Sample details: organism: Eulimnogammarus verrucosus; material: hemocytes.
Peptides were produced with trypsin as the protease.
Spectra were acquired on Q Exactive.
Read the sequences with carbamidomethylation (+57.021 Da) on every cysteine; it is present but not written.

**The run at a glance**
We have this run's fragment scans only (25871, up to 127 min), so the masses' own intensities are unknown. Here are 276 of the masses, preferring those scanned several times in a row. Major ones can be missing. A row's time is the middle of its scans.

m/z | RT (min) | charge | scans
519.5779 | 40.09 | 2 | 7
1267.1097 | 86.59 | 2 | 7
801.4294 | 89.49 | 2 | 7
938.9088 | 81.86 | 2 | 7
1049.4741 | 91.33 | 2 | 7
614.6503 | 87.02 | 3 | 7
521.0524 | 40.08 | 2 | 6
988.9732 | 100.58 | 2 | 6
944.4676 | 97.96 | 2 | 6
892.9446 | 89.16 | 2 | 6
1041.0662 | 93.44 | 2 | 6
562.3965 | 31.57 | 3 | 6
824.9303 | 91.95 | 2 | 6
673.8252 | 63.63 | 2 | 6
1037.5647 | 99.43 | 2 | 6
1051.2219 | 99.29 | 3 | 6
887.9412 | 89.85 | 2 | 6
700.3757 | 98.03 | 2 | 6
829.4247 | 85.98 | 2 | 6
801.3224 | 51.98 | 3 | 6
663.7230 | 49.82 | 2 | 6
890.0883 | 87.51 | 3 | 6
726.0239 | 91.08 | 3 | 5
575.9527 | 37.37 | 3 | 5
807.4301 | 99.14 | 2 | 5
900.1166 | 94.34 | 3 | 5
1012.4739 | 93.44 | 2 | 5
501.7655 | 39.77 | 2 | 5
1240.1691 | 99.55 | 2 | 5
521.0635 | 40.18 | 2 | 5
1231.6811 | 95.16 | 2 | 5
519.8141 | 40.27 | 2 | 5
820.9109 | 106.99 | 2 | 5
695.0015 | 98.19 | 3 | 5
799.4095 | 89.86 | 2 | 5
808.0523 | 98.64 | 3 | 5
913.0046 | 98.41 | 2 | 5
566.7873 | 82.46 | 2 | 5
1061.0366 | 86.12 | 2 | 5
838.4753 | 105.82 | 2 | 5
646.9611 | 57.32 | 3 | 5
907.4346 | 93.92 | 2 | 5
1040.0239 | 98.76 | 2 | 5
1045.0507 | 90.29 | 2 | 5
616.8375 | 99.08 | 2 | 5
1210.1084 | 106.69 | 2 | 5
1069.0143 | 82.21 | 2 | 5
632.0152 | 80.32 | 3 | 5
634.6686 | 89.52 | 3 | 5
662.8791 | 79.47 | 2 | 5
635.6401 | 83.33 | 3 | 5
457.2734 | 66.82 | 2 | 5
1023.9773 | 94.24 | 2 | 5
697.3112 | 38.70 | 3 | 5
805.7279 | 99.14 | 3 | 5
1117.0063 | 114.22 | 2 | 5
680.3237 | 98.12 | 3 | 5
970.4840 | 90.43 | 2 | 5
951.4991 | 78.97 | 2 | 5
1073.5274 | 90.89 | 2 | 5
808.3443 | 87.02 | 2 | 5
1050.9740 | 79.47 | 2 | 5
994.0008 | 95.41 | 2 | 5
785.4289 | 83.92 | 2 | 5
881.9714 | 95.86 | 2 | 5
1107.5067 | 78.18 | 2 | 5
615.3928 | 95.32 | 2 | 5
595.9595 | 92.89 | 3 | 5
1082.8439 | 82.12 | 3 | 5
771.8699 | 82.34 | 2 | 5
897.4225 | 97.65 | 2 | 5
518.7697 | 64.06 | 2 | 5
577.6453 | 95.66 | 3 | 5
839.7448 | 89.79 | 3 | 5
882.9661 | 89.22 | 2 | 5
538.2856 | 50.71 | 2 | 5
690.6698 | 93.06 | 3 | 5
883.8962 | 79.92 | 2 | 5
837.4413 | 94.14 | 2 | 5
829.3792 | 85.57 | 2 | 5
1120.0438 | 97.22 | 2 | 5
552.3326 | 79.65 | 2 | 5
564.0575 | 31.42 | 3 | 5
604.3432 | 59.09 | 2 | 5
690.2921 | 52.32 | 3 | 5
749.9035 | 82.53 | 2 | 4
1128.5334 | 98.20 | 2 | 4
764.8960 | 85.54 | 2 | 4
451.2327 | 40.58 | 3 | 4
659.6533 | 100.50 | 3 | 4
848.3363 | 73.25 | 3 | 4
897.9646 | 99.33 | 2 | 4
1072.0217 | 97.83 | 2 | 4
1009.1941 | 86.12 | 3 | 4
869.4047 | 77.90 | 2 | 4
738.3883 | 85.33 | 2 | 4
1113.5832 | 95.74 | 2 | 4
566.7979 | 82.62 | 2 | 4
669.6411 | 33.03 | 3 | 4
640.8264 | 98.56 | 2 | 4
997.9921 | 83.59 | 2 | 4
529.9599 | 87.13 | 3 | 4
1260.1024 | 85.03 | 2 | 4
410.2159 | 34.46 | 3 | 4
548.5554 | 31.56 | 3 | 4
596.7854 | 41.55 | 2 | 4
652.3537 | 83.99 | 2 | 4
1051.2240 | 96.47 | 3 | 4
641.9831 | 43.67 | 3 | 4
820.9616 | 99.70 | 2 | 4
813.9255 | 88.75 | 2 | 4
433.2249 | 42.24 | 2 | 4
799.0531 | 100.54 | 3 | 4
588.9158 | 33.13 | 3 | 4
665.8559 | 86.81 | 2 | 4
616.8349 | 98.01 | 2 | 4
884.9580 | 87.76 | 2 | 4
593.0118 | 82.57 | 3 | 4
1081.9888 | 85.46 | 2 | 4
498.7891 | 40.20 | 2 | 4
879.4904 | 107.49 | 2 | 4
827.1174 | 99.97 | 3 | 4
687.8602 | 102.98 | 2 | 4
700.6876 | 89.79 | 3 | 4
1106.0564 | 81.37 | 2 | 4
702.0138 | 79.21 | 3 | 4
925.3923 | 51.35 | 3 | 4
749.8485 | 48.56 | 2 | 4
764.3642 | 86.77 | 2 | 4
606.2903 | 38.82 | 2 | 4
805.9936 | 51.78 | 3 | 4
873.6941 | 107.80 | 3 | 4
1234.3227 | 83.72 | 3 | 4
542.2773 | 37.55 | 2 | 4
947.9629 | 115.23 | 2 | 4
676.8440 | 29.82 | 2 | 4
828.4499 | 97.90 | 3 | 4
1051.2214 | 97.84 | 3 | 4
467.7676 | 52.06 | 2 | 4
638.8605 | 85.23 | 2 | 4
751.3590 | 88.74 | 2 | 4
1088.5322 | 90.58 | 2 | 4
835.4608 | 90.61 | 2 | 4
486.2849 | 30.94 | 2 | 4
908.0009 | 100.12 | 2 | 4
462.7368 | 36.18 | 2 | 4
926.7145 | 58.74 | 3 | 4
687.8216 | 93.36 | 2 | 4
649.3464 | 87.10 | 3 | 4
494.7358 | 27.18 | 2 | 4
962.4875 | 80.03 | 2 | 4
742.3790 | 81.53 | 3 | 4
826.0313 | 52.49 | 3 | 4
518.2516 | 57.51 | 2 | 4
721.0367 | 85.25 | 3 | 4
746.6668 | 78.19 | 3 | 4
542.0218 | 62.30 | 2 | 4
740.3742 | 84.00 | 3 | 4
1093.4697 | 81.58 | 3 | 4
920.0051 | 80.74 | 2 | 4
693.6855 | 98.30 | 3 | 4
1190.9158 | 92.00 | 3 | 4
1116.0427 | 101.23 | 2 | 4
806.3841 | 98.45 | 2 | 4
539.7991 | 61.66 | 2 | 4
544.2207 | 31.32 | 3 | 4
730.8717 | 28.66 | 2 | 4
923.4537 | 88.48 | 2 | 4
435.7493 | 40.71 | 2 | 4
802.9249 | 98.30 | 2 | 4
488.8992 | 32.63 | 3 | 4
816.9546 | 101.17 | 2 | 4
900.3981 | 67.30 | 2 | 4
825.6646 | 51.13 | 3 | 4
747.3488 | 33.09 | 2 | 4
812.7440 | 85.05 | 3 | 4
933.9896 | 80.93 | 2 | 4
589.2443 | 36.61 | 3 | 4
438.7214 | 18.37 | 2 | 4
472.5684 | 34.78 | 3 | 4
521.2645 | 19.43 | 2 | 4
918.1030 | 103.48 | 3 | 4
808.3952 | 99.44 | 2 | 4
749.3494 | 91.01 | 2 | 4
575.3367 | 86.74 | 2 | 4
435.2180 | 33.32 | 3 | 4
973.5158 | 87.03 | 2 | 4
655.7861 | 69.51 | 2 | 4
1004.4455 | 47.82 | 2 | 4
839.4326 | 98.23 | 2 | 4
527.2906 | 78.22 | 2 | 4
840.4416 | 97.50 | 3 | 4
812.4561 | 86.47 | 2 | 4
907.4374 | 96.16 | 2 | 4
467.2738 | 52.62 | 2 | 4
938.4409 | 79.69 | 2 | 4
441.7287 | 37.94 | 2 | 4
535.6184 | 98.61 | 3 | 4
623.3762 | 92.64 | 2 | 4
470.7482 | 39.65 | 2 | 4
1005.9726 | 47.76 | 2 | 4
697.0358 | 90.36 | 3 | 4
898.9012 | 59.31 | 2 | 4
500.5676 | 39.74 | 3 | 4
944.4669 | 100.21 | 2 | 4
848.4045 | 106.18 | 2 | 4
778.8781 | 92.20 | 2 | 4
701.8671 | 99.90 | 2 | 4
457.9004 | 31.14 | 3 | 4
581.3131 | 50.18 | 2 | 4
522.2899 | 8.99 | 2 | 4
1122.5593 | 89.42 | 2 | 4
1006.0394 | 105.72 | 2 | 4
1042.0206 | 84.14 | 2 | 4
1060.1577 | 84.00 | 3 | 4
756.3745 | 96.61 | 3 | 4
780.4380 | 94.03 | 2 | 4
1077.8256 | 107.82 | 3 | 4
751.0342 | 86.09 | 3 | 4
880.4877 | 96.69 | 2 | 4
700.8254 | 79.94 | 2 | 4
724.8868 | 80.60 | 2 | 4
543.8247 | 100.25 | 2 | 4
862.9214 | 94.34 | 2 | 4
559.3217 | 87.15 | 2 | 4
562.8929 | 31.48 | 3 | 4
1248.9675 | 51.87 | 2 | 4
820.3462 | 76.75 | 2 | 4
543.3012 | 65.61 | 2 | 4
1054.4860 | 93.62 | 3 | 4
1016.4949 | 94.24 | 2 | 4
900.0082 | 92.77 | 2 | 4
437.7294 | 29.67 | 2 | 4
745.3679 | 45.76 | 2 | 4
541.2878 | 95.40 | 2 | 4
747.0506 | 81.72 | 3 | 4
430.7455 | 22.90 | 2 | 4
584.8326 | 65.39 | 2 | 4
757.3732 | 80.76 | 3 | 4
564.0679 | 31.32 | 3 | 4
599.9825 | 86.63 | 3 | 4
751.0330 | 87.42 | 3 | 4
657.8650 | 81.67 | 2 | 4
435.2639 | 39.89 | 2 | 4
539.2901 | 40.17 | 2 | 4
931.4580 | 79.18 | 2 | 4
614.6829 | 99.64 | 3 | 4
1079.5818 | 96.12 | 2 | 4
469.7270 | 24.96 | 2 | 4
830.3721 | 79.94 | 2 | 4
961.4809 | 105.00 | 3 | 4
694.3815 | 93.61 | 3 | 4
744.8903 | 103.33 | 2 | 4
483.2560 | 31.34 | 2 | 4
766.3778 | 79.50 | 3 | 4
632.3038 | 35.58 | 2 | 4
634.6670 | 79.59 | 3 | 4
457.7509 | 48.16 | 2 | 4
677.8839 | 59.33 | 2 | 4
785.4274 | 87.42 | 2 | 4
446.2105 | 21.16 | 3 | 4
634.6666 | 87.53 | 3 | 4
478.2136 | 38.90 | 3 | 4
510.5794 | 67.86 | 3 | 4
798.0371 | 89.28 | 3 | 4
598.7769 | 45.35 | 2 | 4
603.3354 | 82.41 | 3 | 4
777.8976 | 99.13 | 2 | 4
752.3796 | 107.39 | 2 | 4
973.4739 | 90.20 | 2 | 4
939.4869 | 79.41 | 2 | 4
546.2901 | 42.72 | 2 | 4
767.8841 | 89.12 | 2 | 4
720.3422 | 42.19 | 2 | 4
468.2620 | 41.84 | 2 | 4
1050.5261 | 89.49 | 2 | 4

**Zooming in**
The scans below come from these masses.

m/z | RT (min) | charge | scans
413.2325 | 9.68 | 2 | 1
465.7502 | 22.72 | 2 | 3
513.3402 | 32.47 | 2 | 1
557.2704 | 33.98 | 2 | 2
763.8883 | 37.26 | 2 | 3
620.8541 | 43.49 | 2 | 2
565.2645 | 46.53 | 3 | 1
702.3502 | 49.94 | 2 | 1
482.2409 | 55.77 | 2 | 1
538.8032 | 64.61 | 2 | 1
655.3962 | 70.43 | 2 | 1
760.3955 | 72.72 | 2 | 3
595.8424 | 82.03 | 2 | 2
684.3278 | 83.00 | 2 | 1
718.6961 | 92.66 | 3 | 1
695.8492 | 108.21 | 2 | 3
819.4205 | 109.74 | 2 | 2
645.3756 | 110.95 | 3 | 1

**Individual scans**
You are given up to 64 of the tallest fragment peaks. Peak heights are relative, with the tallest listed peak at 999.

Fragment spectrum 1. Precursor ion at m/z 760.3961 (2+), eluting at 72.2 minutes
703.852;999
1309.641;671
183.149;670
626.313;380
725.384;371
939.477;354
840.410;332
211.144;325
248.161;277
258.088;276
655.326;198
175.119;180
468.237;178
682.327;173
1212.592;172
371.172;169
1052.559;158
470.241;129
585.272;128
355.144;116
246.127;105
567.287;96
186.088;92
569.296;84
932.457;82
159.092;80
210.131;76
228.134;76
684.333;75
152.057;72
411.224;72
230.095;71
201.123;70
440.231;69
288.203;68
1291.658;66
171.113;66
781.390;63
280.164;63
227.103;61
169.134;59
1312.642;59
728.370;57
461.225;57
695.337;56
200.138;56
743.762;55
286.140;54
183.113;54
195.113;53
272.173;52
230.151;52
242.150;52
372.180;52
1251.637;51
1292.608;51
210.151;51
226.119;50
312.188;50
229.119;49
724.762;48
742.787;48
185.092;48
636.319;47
Ions assigned: 183.149 is a2; 195.113 is int PP; 211.144 is b2; 230.151 is y2-H2O; 248.161 is y2; 355.144 is int PPC; 371.172 is int PCI; 411.224 is y3; 470.241 is y9^2; 569.296 is y5; 585.272 is int PCIVD; 626.313 is y6; 655.326 is y12^2; 682.327 is int PPCIVD; 684.333 is int PCIVDV; 695.337 is y13-NH3^2; 703.852 is y13^2; 725.384 is y7; 840.410 is y8; 939.477 is y9; 1212.592 is y11; 1292.608 is y12-NH3; 1309.641 is y12
Candidate: LPPCIVDVGTGYTK
Posterior probability: 99%

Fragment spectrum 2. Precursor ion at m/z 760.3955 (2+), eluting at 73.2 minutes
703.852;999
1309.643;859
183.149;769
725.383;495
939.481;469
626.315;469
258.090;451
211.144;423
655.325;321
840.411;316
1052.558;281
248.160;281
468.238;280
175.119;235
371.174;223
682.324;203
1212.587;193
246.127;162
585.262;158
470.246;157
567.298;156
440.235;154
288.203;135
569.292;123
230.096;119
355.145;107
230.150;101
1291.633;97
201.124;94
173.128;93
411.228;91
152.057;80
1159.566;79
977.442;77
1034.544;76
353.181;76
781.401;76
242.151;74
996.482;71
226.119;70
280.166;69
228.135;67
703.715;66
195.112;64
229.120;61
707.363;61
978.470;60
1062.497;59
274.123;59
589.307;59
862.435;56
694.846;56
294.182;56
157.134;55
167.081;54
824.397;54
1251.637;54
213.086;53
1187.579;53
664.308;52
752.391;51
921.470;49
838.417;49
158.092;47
The same precursor as scan 1. Recurring here: scan 1's y7, y8, y9, y9^2, y11, y12, y12^2 and y13^2.
Ions assigned: 183.149 is a2; 195.112 is int PP; 211.144 is b2; 230.096 is int PC-CO; 230.150 is y2-H2O; 246.127 is int CI-CO; 248.160 is y2; 258.090 is int PC; 274.123 is int CI; 355.145 is int PPC; 371.174 is int PCI; 411.228 is y3; 470.246 is y9^2; 567.298 is int PPCIV; 569.292 is y5; 626.315 is y6; 655.325 is y12^2; 682.324 is int PPCIVD; 694.846 is y13-H2O^2; 703.852 is y13^2; 725.383 is y7; 840.411 is y8; 921.470 is y9-H2O; 939.481 is y9; 1034.544 is b10-H2O; 1212.587 is y11; 1291.633 is y12-H2O; 1309.643 is y12
Candidate: LPPCIVDVGTGYTK
Posterior probability: 99%

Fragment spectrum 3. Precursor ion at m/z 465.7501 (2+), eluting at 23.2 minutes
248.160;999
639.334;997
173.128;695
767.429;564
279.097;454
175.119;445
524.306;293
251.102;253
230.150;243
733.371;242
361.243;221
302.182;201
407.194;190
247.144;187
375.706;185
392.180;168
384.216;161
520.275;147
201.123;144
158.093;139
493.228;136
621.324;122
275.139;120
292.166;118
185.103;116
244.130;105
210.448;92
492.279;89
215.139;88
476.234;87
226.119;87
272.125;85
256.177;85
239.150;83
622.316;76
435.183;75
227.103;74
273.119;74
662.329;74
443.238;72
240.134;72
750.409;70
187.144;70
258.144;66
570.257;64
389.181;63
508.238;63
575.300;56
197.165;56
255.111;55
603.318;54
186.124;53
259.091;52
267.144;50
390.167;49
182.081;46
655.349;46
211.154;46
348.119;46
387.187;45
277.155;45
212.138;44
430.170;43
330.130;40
Ions assigned: 187.144 is int IT-CO; 215.139 is int IT; 230.150 is y2-H2O; 244.130 is int KD; 248.160 is y2; 251.102 is int DY-CO; 275.139 is b2-NH3; 277.155 is int YI; 279.097 is int DY; 292.166 is b2; 361.243 is y3; 375.706 is y6-NH3^2; 384.216 is y6^2; 389.181 is b3-H2O; 390.167 is b3-NH3; 392.180 is int DYI; 407.194 is b3; 493.228 is int DYIT; 520.275 is int KDYI; 524.306 is y4; 570.257 is b4; 621.324 is y5-H2O; 622.316 is y5-NH3; 639.334 is y5; 750.409 is y6-NH3; 767.429 is y6
Candidate: YKDYITK
Posterior probability: 65%
Other contenders: KYDYITK (10%)

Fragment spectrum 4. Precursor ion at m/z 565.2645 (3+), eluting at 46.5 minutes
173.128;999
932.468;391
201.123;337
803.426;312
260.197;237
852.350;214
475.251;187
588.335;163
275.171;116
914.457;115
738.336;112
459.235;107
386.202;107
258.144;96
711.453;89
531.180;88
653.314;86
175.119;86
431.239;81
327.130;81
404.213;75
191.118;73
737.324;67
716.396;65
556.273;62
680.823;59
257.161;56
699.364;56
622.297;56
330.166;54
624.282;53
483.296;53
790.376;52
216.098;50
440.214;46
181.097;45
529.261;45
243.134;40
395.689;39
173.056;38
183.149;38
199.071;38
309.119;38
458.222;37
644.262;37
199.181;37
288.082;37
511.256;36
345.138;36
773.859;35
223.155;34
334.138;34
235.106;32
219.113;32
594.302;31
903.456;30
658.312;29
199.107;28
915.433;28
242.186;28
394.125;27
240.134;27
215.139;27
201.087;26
Ions assigned: 175.119 is y1; 191.118 is a2; 219.113 is b2; 334.138 is b3; 395.689 is y6^2; 624.282 is y10^2; 680.823 is y11^2; 738.336 is y12^2; 773.859 is y13^2
Candidate: FADIDVENSEENRR
Posterior probability: 90%

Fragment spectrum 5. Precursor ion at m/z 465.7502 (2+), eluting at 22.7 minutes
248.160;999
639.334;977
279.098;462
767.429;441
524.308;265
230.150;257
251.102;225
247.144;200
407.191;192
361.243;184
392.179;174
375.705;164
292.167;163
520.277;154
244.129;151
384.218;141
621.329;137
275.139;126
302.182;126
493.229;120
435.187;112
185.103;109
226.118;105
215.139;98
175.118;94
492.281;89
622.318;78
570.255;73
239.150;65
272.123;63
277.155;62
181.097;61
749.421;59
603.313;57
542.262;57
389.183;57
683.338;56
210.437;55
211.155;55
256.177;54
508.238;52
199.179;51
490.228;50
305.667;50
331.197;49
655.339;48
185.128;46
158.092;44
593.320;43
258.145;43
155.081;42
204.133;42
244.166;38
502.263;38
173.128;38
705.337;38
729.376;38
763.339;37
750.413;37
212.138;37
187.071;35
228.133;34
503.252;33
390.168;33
Ions assigned: 215.139 is int IT; 230.150 is y2-H2O; 244.129 is int KD; 248.160 is y2; 251.102 is int DY-CO; 275.139 is b2-NH3; 277.155 is int YI; 279.098 is int DY; 292.167 is b2; 361.243 is y3; 375.705 is y6-NH3^2; 384.218 is y6^2; 389.183 is b3-H2O; 390.168 is b3-NH3; 392.179 is int DYI; 407.191 is b3; 493.229 is int DYIT; 520.277 is int KDYI; 524.308 is y4; 542.262 is a4; 570.255 is b4; 621.329 is y5-H2O; 639.334 is y5; 655.339 is a5; 683.338 is b5; 749.421 is y6-H2O; 767.429 is y6
Candidate: YKDYITK
Posterior probability: 75%

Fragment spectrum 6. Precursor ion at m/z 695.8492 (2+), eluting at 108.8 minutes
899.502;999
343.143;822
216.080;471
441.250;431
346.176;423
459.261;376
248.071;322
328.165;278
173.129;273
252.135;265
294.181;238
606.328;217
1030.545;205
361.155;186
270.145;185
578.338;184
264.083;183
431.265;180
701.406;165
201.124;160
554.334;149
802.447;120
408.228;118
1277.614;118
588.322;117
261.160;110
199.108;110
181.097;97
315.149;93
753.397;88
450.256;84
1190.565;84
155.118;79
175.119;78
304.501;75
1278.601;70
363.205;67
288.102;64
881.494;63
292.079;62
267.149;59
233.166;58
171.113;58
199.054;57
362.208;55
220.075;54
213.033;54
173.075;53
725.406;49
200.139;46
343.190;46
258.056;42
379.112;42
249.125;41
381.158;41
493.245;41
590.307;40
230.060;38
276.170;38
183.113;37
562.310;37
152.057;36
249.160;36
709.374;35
Ions assigned: 171.113 is int PT-CO; 173.129 is a2; 181.097 is int PT-H2O; 183.113 is b2-H2O; 199.108 is int PT; 201.124 is b2; 220.075 is int SC-CO; 230.060 is int SC-H2O; 233.166 is int FL-CO; 248.071 is int SC; 249.125 is int TF; 261.160 is int FL; 264.083 is int CM-CO; 276.170 is y2-H2O; 292.079 is int CM; 294.181 is y2; 328.165 is int PTF-H2O; 343.143 is b3-H2O; 346.176 is int PTF; 361.155 is b3; 362.208 is int TFL; 379.112 is int SCM; 408.228 is int FLF; 441.250 is y3; 450.256 is y7^2; 459.261 is int PTFL; 554.334 is y4; 606.328 is int PTFLF; 701.406 is y5; 753.397 is int PTFLFF; 802.447 is y6; 881.494 is y7-H2O; 899.502 is y7; 1030.545 is y8; 1190.565 is y9; 1277.614 is y10
Candidate: ISCMPTFLFFK
Posterior probability: 99%

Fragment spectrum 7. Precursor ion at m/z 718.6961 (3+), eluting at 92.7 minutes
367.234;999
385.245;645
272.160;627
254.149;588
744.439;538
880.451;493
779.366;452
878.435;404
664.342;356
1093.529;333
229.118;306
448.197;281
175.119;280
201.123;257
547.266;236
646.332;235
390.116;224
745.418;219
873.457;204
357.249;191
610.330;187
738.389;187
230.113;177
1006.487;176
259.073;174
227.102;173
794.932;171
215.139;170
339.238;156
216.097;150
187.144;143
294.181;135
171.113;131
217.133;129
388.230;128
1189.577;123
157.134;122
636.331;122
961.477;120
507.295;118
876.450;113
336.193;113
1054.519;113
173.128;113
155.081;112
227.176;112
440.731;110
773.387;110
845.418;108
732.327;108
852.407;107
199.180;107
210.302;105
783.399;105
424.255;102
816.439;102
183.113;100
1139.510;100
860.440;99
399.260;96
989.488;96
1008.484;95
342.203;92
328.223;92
Ions assigned: 254.149 is y5^2; 294.181 is y2; 440.731 is y8^2; 448.197 is b3; 507.295 is y5; 547.266 is b4; 636.331 is y6; 646.332 is b5; 783.399 is y7; 816.439 is b7; 852.407 is b16^2; 873.457 is b8; 880.451 is y8; 1054.519 is y10
Candidate: YFHVVVAGPESSPFEGGVFK with an M+1 precursor
Posterior probability: 99%

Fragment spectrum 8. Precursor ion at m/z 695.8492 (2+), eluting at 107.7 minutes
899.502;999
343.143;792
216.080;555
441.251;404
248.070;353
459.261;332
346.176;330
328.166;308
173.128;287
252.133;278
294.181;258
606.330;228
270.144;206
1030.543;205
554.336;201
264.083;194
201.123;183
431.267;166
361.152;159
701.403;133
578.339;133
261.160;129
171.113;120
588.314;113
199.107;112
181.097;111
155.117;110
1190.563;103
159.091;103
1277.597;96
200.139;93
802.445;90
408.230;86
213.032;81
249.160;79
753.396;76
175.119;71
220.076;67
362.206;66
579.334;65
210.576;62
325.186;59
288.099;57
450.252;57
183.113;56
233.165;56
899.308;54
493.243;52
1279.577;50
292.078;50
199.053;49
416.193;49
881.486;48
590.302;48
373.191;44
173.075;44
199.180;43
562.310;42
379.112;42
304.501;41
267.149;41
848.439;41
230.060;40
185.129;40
The same precursor as scan 6. The peaks in common include that scan's y4, y5, y6, y7, y7^2, y8, y9 and y10.
Ions assigned: 171.113 is int PT-CO; 173.128 is a2; 181.097 is int PT-H2O; 183.113 is b2-H2O; 199.107 is int PT; 201.123 is b2; 220.076 is int SC-CO; 230.060 is int SC-H2O; 233.165 is int FL-CO; 248.070 is int SC; 261.160 is int FL; 264.083 is int CM-CO; 292.078 is int CM; 294.181 is y2; 328.166 is int PTF-H2O; 343.143 is b3-H2O; 346.176 is int PTF; 361.152 is b3; 362.206 is int TFL; 379.112 is int SCM; 408.230 is int FLF; 441.251 is y3; 450.252 is y7^2; 459.261 is int PTFL; 554.336 is y4; 606.330 is int PTFLF; 701.403 is y5; 753.396 is int PTFLFF; 802.445 is y6; 881.486 is y7-H2O; 899.502 is y7; 1030.543 is y8; 1190.563 is y9; 1277.597 is y10
Candidate: ISCMPTFLFFK
Posterior probability: 99%

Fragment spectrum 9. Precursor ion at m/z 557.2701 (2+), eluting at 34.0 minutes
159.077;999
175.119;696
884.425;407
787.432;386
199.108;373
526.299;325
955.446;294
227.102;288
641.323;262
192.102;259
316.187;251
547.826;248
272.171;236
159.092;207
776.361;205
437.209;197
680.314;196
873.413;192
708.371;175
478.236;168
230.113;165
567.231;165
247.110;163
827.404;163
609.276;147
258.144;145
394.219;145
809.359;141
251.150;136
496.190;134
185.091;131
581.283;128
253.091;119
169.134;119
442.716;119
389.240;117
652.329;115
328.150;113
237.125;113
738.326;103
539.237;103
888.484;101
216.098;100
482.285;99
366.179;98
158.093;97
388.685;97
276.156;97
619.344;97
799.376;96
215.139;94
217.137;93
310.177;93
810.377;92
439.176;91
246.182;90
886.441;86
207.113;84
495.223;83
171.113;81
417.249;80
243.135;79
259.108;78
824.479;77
Ions assigned: 159.077 is b2; 159.092 is W immonium; 230.113 is b3; 258.144 is y2-H2O; 276.156 is y2; 366.179 is int DHI; 389.240 is y3; 442.716 is y7^2; 478.236 is y8^2; 495.223 is int DHIE; 496.190 is int GWDH; 526.299 is y4; 641.323 is y5; 810.377 is y6-NH3; 827.404 is y6; 884.425 is y7
Candidate: SAAGWDHIEK
Posterior probability: 99%

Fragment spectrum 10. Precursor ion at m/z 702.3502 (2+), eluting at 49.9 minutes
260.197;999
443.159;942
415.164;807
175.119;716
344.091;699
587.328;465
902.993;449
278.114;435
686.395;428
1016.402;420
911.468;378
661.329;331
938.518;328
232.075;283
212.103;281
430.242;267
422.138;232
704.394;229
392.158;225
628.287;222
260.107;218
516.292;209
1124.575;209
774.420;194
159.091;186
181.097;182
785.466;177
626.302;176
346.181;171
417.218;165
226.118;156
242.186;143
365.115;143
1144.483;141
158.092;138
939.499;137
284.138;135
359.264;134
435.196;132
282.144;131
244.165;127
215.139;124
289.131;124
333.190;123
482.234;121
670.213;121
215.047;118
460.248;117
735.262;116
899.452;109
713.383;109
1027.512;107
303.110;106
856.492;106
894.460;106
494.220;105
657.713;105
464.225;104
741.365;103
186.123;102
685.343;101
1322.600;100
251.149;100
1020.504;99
Ions assigned: nothing assigned
Candidate: unassigned

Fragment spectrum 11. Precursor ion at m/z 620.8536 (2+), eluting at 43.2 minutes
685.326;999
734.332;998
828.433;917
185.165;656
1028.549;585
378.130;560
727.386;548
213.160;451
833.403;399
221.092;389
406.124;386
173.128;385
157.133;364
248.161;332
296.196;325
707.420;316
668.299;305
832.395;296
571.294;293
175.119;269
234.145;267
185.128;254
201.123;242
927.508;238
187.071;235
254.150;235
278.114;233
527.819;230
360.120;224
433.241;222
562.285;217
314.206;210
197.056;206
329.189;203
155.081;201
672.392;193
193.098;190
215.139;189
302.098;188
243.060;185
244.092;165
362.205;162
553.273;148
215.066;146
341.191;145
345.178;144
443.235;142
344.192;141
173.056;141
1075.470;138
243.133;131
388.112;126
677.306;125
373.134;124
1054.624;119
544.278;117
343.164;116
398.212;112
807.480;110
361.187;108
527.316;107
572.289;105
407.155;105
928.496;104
Ions assigned: 175.119 is y1; 185.165 is a2; 213.160 is b2; 296.196 is b3-H2O; 314.206 is b3; 329.189 is y3; 443.235 is y4; 571.294 is y5; 727.386 is y7; 828.433 is y8; 927.508 is y9; 1028.549 is y10
Candidate: LVTVTGVQNPGR
Posterior probability: 99%

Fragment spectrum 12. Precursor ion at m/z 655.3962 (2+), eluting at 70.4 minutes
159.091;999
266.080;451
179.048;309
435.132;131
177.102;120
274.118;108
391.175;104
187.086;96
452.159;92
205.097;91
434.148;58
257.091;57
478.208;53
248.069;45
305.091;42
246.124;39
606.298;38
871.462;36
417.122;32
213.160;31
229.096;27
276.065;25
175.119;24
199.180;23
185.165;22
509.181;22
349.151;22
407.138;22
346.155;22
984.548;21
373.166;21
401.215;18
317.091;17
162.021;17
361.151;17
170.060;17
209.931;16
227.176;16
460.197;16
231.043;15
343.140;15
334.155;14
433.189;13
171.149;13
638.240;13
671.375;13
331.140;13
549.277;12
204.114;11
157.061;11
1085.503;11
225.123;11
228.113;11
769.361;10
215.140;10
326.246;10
Ions assigned: 175.119 is y1; 185.165 is a2; 213.160 is b2; 326.246 is b3; 871.462 is y8; 984.548 is y9
Candidate: LVIIAENTPALR
Posterior probability: 90%

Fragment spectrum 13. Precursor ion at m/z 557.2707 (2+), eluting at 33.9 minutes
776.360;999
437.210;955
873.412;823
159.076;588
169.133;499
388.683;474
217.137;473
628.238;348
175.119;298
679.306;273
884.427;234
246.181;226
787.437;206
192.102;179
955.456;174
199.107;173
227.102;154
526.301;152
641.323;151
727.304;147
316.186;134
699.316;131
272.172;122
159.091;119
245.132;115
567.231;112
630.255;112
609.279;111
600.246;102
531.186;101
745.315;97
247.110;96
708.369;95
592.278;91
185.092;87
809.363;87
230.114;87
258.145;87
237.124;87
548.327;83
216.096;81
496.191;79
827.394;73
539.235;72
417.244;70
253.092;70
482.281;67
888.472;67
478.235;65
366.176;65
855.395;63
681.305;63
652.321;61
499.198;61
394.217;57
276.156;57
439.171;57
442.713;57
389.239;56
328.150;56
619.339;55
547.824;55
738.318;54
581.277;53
The same precursor as scan 9 and at about the same time. The peaks in common include that scan's y2, y3, y4, y5, y6, y7, y7^2 and y8^2.
Ions assigned: 159.076 is b2; 159.091 is W immonium; 230.114 is b3; 258.145 is y2-H2O; 276.156 is y2; 389.239 is y3; 442.713 is y7^2; 478.235 is y8^2; 526.301 is y4; 641.323 is y5; 827.394 is y6; 884.427 is y7; 955.456 is y8
Candidate: SAAGWDHIEK
Posterior probability: 99%

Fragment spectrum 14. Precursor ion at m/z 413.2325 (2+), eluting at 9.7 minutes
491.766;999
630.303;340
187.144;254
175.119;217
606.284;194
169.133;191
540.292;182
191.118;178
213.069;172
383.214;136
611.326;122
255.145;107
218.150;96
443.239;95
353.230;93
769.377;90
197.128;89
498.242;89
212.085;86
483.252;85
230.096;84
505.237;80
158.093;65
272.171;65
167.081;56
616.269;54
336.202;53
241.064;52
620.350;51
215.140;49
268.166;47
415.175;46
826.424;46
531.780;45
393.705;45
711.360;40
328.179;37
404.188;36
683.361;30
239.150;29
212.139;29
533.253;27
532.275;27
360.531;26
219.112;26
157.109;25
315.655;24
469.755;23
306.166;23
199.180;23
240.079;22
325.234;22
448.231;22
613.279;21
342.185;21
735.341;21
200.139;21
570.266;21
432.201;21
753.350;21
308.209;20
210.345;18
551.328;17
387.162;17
Ions assigned: 157.109 is y1-H2O; 158.093 is y1-NH3; 175.119 is y1; 187.144 is a2; 197.128 is b2-H2O; 215.140 is b2; 306.166 is y5^2; 383.214 is y3; 498.242 is y4; 611.326 is y5
Candidate: TLIDHAR
Posterior probability: 85%

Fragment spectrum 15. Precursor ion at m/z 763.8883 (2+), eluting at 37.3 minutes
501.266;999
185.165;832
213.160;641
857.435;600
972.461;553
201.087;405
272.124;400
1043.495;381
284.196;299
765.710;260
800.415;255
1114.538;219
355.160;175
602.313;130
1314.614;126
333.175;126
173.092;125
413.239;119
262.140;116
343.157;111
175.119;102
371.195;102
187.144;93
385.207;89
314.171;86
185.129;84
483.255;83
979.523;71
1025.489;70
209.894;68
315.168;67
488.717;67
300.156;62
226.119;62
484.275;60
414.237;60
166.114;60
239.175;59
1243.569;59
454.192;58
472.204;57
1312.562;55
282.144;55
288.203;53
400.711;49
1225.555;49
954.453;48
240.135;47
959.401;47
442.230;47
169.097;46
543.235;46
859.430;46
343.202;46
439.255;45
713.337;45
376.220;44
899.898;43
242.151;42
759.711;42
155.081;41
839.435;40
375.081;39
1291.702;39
Ions assigned: 155.081 is int GP; 169.097 is int PA; 173.092 is int AE-CO; 185.129 is int IA; 185.165 is a2; 201.087 is int AE; 213.160 is b2; 240.135 is int PAA; 262.140 is y2; 272.124 is int AEA; 282.144 is int PTT-H2O; 284.196 is b3; 300.156 is int PTT; 314.171 is int IAE; 315.168 is y3-H2O; 333.175 is y3; 355.160 is int PAAD; 371.195 is int TTPA; 385.207 is int IAEA; 400.711 is y8^2; 413.239 is b4; 483.255 is y5-H2O; 484.275 is b5; 501.266 is y5; 602.313 is y6; 800.415 is y8; 857.435 is y9; 954.453 is y10-H2O; 972.461 is y10; 1025.489 is y11-H2O; 1043.495 is y11; 1114.538 is y12; 1243.569 is y13; 1314.614 is y14
Candidate: VIAEAAN(deam)GPTTPAADK
Posterior probability: 99%

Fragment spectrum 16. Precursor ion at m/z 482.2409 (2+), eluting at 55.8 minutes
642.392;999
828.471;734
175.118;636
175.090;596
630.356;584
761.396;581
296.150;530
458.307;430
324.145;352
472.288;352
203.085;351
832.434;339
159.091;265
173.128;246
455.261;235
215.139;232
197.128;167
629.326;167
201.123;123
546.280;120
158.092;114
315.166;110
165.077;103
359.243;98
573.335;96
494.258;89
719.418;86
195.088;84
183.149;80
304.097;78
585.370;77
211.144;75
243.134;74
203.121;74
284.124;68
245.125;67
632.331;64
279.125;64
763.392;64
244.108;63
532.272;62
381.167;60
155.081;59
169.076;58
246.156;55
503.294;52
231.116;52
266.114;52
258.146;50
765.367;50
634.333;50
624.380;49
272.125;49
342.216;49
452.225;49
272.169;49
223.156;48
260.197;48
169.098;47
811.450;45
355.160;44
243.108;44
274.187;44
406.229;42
Ions assigned: 158.092 is y1-NH3; 175.090 is a2; 175.118 is y1; 203.085 is b2; 246.156 is y2; 272.125 is int GDV; 304.097 is int MGD; 342.216 is y3-NH3; 359.243 is y3; 458.307 is y4; 573.335 is y5; 630.356 is y6; 761.396 is y7; 832.434 is y8
Candidate: MAMGDVLAR
Posterior probability: 99%

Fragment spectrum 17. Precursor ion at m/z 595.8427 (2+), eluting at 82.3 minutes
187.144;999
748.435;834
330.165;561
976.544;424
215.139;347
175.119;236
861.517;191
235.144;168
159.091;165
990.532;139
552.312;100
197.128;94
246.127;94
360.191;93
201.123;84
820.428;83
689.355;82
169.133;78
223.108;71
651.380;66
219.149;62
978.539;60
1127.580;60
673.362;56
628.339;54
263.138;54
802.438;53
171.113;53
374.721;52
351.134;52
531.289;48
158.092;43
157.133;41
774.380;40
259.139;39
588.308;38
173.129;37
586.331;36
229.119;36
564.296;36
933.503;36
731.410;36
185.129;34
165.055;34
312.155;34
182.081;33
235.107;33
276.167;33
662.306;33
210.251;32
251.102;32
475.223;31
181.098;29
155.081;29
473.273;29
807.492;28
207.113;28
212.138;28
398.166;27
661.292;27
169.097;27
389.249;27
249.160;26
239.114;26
Ions assigned: 158.092 is y1-NH3; 175.119 is y1; 187.144 is a2; 197.128 is b2-H2O; 201.123 is int LD-CO; 215.139 is b2; 229.119 is int LD; 235.144 is int VY-CO; 259.139 is y2-NH3; 263.138 is int VY; 276.167 is y2; 312.155 is b3-H2O; 330.165 is b3; 360.191 is int PVY; 374.721 is y6^2; 389.249 is y3; 473.273 is int LPVY; 552.312 is y4; 651.380 is y5; 731.410 is y6-NH3; 748.435 is y6; 802.438 is b7; 861.517 is y7; 976.544 is y8
Candidate: TLDLPVYITR
Posterior probability: 99%

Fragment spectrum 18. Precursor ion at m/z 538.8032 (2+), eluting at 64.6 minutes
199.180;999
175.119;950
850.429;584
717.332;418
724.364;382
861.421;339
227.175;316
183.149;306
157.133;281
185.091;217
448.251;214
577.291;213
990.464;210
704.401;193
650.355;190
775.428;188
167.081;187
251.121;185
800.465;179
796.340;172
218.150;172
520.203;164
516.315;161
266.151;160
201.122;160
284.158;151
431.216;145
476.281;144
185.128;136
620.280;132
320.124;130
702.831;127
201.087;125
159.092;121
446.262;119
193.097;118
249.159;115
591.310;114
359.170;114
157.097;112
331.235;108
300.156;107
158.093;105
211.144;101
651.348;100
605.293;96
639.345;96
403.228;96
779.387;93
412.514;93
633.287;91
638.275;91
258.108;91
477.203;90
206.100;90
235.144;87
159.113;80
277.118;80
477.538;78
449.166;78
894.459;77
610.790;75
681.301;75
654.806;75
Ions assigned: 199.180 is a2; 201.122 is y2-NH3; 218.150 is y2; 227.175 is b2; 258.108 is int AEG; 300.156 is int DIA; 320.124 is int GFD; 331.235 is y3; 446.262 is y4; 449.166 is int EGFD; 650.355 is y6; 779.387 is y7; 850.429 is y8
Candidate: IIAEGFDIAK
Posterior probability: 99%

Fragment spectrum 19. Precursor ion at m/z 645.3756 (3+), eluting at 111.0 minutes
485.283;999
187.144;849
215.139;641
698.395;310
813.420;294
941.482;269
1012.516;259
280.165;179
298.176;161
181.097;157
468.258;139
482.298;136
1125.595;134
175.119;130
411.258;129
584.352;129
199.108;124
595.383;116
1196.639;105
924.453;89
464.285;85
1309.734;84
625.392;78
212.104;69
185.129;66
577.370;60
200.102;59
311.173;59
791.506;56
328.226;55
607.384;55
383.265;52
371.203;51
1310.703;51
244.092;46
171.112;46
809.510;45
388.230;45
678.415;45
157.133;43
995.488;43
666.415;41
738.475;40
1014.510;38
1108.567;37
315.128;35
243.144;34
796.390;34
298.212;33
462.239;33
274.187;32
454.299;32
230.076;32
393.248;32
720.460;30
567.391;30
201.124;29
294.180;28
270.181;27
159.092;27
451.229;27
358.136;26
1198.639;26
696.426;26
Ions assigned: 157.133 is int LA-CO; 171.112 is int PT-CO; 175.119 is y1; 181.097 is int PT-H2O; 185.129 is int LA; 187.144 is a2; 199.108 is int PT; 200.102 is int AQ; 201.124 is int TV; 212.104 is int PN; 215.139 is b2; 230.076 is int DN; 243.144 is y4^2; 244.092 is int QD; 274.187 is y2; 280.165 is int PTV-H2O; 298.176 is int PTV; 298.212 is int LAL; 311.173 is int NVP; 315.128 is int AQD; 328.226 is b3; 358.136 is int QDN; 371.203 is y3-NH3; 388.230 is y3; 411.258 is int LPTV; 462.239 is y8-H2O^2; 468.258 is y4-NH3; 482.298 is int PTVLA; 485.283 is y4; 584.352 is y5; 595.383 is int PTVLAL; 607.384 is b6-H2O; 625.392 is b6; 698.395 is y6; 720.460 is b7-H2O; 738.475 is b7; 791.506 is b8-H2O; 796.390 is y7-NH3; 809.510 is b8; 813.420 is y7; 924.453 is y8-NH3; 941.482 is y8; 995.488 is y9-NH3; 1012.516 is y9; 1108.567 is y10-NH3; 1125.595 is y10; 1196.639 is y11
Candidate: TLLPTVLALAQDNVPNVR
Posterior probability: 99%

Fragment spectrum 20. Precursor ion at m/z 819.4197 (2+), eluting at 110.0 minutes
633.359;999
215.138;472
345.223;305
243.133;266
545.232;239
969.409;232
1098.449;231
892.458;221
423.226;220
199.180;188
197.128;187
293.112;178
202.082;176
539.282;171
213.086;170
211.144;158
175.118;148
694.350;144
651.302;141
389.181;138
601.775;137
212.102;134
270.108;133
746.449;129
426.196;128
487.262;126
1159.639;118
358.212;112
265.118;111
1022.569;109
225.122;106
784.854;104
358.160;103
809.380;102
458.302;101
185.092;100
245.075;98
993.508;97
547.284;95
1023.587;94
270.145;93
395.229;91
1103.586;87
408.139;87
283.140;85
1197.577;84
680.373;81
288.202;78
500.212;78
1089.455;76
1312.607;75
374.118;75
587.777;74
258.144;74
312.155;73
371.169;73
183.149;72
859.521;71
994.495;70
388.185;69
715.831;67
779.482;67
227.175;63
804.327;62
Ions assigned: 215.138 is a2; 225.122 is b2-H2O; 243.133 is b2; 258.144 is y2-H2O; 358.160 is int DEL; 358.212 is int PLF; 374.118 is int EDE; 388.185 is b3-H2O; 408.139 is int YED; 423.226 is y3; 633.359 is y5; 746.449 is y6; 859.521 is y7; 1103.586 is y9
Candidate: ELYEDELIPLFEK
Posterior probability: 99%

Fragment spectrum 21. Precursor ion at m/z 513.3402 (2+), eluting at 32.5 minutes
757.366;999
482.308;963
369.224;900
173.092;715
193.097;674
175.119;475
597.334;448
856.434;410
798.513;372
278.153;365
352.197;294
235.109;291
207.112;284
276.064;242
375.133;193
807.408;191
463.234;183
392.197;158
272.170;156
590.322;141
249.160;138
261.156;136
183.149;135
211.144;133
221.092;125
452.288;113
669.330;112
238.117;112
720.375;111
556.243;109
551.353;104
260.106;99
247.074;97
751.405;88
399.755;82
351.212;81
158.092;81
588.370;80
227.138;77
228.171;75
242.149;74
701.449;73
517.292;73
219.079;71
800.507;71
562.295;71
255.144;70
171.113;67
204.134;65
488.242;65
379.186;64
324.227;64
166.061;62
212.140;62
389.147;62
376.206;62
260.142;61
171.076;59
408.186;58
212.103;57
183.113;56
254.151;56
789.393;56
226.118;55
Ions assigned: 211.144 is b2-NH3; 228.171 is b2; 399.755 is y7^2; 588.370 is y5; 701.449 is y6; 798.513 is y7
Candidate: VKPLLQVTK
Posterior probability: 35%

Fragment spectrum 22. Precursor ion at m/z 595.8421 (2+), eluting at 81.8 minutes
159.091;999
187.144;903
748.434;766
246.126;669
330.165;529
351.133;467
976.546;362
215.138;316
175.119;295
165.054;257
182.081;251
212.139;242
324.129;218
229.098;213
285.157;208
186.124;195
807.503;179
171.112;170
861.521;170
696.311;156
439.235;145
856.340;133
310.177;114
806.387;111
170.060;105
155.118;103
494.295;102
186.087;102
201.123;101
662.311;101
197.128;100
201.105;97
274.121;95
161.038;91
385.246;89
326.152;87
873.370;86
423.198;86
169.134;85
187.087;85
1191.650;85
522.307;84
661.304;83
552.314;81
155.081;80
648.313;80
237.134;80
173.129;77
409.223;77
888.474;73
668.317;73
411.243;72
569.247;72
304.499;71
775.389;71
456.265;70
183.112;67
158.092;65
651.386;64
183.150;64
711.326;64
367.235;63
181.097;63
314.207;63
The same precursor as scan 17. The peaks in common include that scan's b2, b3, y1, y4, y5, y6, y7 and y8.
Ions assigned: 158.092 is y1-NH3; 175.119 is y1; 187.144 is a2; 197.128 is b2-H2O; 215.138 is b2; 330.165 is b3; 552.314 is y4; 651.386 is y5; 748.434 is y6; 861.521 is y7; 976.546 is y8
Candidate: TLDLPVYITR
Posterior probability: 99%

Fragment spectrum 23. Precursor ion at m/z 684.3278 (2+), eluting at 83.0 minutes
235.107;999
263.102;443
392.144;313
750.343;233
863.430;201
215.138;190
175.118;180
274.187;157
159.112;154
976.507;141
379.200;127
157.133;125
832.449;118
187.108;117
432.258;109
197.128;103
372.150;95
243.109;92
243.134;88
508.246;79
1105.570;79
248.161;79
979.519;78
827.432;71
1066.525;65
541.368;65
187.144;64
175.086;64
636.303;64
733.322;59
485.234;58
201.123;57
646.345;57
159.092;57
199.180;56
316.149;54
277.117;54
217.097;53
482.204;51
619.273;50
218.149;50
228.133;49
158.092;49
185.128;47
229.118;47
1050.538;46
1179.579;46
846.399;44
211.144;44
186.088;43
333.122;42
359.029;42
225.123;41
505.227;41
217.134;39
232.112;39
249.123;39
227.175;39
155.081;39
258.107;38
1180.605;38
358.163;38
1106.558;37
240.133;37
Ions assigned: 199.180 is int LL-CO; 215.138 is int EL-CO; 225.123 is int EL-H2O; 227.175 is int LL; 228.133 is int LN; 235.107 is a2; 243.109 is int NQ; 243.134 is int EL; 248.161 is y2; 249.123 is int FE-CO; 258.107 is int QE; 263.102 is b2; 277.117 is int FE; 372.150 is int NQE; 379.200 is y3; 392.144 is b3; 485.234 is int LNQE; 505.227 is b4; 508.246 is y4; 619.273 is y5-NH3; 636.303 is y5; 733.322 is y6-NH3; 750.343 is y6; 846.399 is y7-NH3; 863.430 is y7; 976.507 is y8; 1105.570 is y9
Candidate: DFELLNQEMTK
Posterior probability: 99%

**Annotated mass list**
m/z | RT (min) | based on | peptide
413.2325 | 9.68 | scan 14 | TLIDHAR
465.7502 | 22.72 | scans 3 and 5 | YKDYITK (uncertain)
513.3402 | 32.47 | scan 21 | VKPLLQVTK (only a guess)
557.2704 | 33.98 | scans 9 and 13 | SAAGWDHIEK
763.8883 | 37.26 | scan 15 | VIAEAAN(deam)GPTTPAADK
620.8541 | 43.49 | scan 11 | LVTVTGVQNPGR
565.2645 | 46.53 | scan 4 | FADIDVENSEENRR
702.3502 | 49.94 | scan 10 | not assigned
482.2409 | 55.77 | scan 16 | MAMGDVLAR
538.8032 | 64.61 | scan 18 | IIAEGFDIAK
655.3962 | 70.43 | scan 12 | LVIIAENTPALR
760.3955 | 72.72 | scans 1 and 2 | LPPCIVDVGTGYTK
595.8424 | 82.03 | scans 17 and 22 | TLDLPVYITR
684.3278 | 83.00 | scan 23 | DFELLNQEMTK
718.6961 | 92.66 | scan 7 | YFHVVVAGPESSPFEGGVFK with an M+1 precursor
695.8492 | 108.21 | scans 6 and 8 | ISCMPTFLFFK
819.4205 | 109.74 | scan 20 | ELYEDELIPLFEK
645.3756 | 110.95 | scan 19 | TLLPTVLALAQDNVPNVR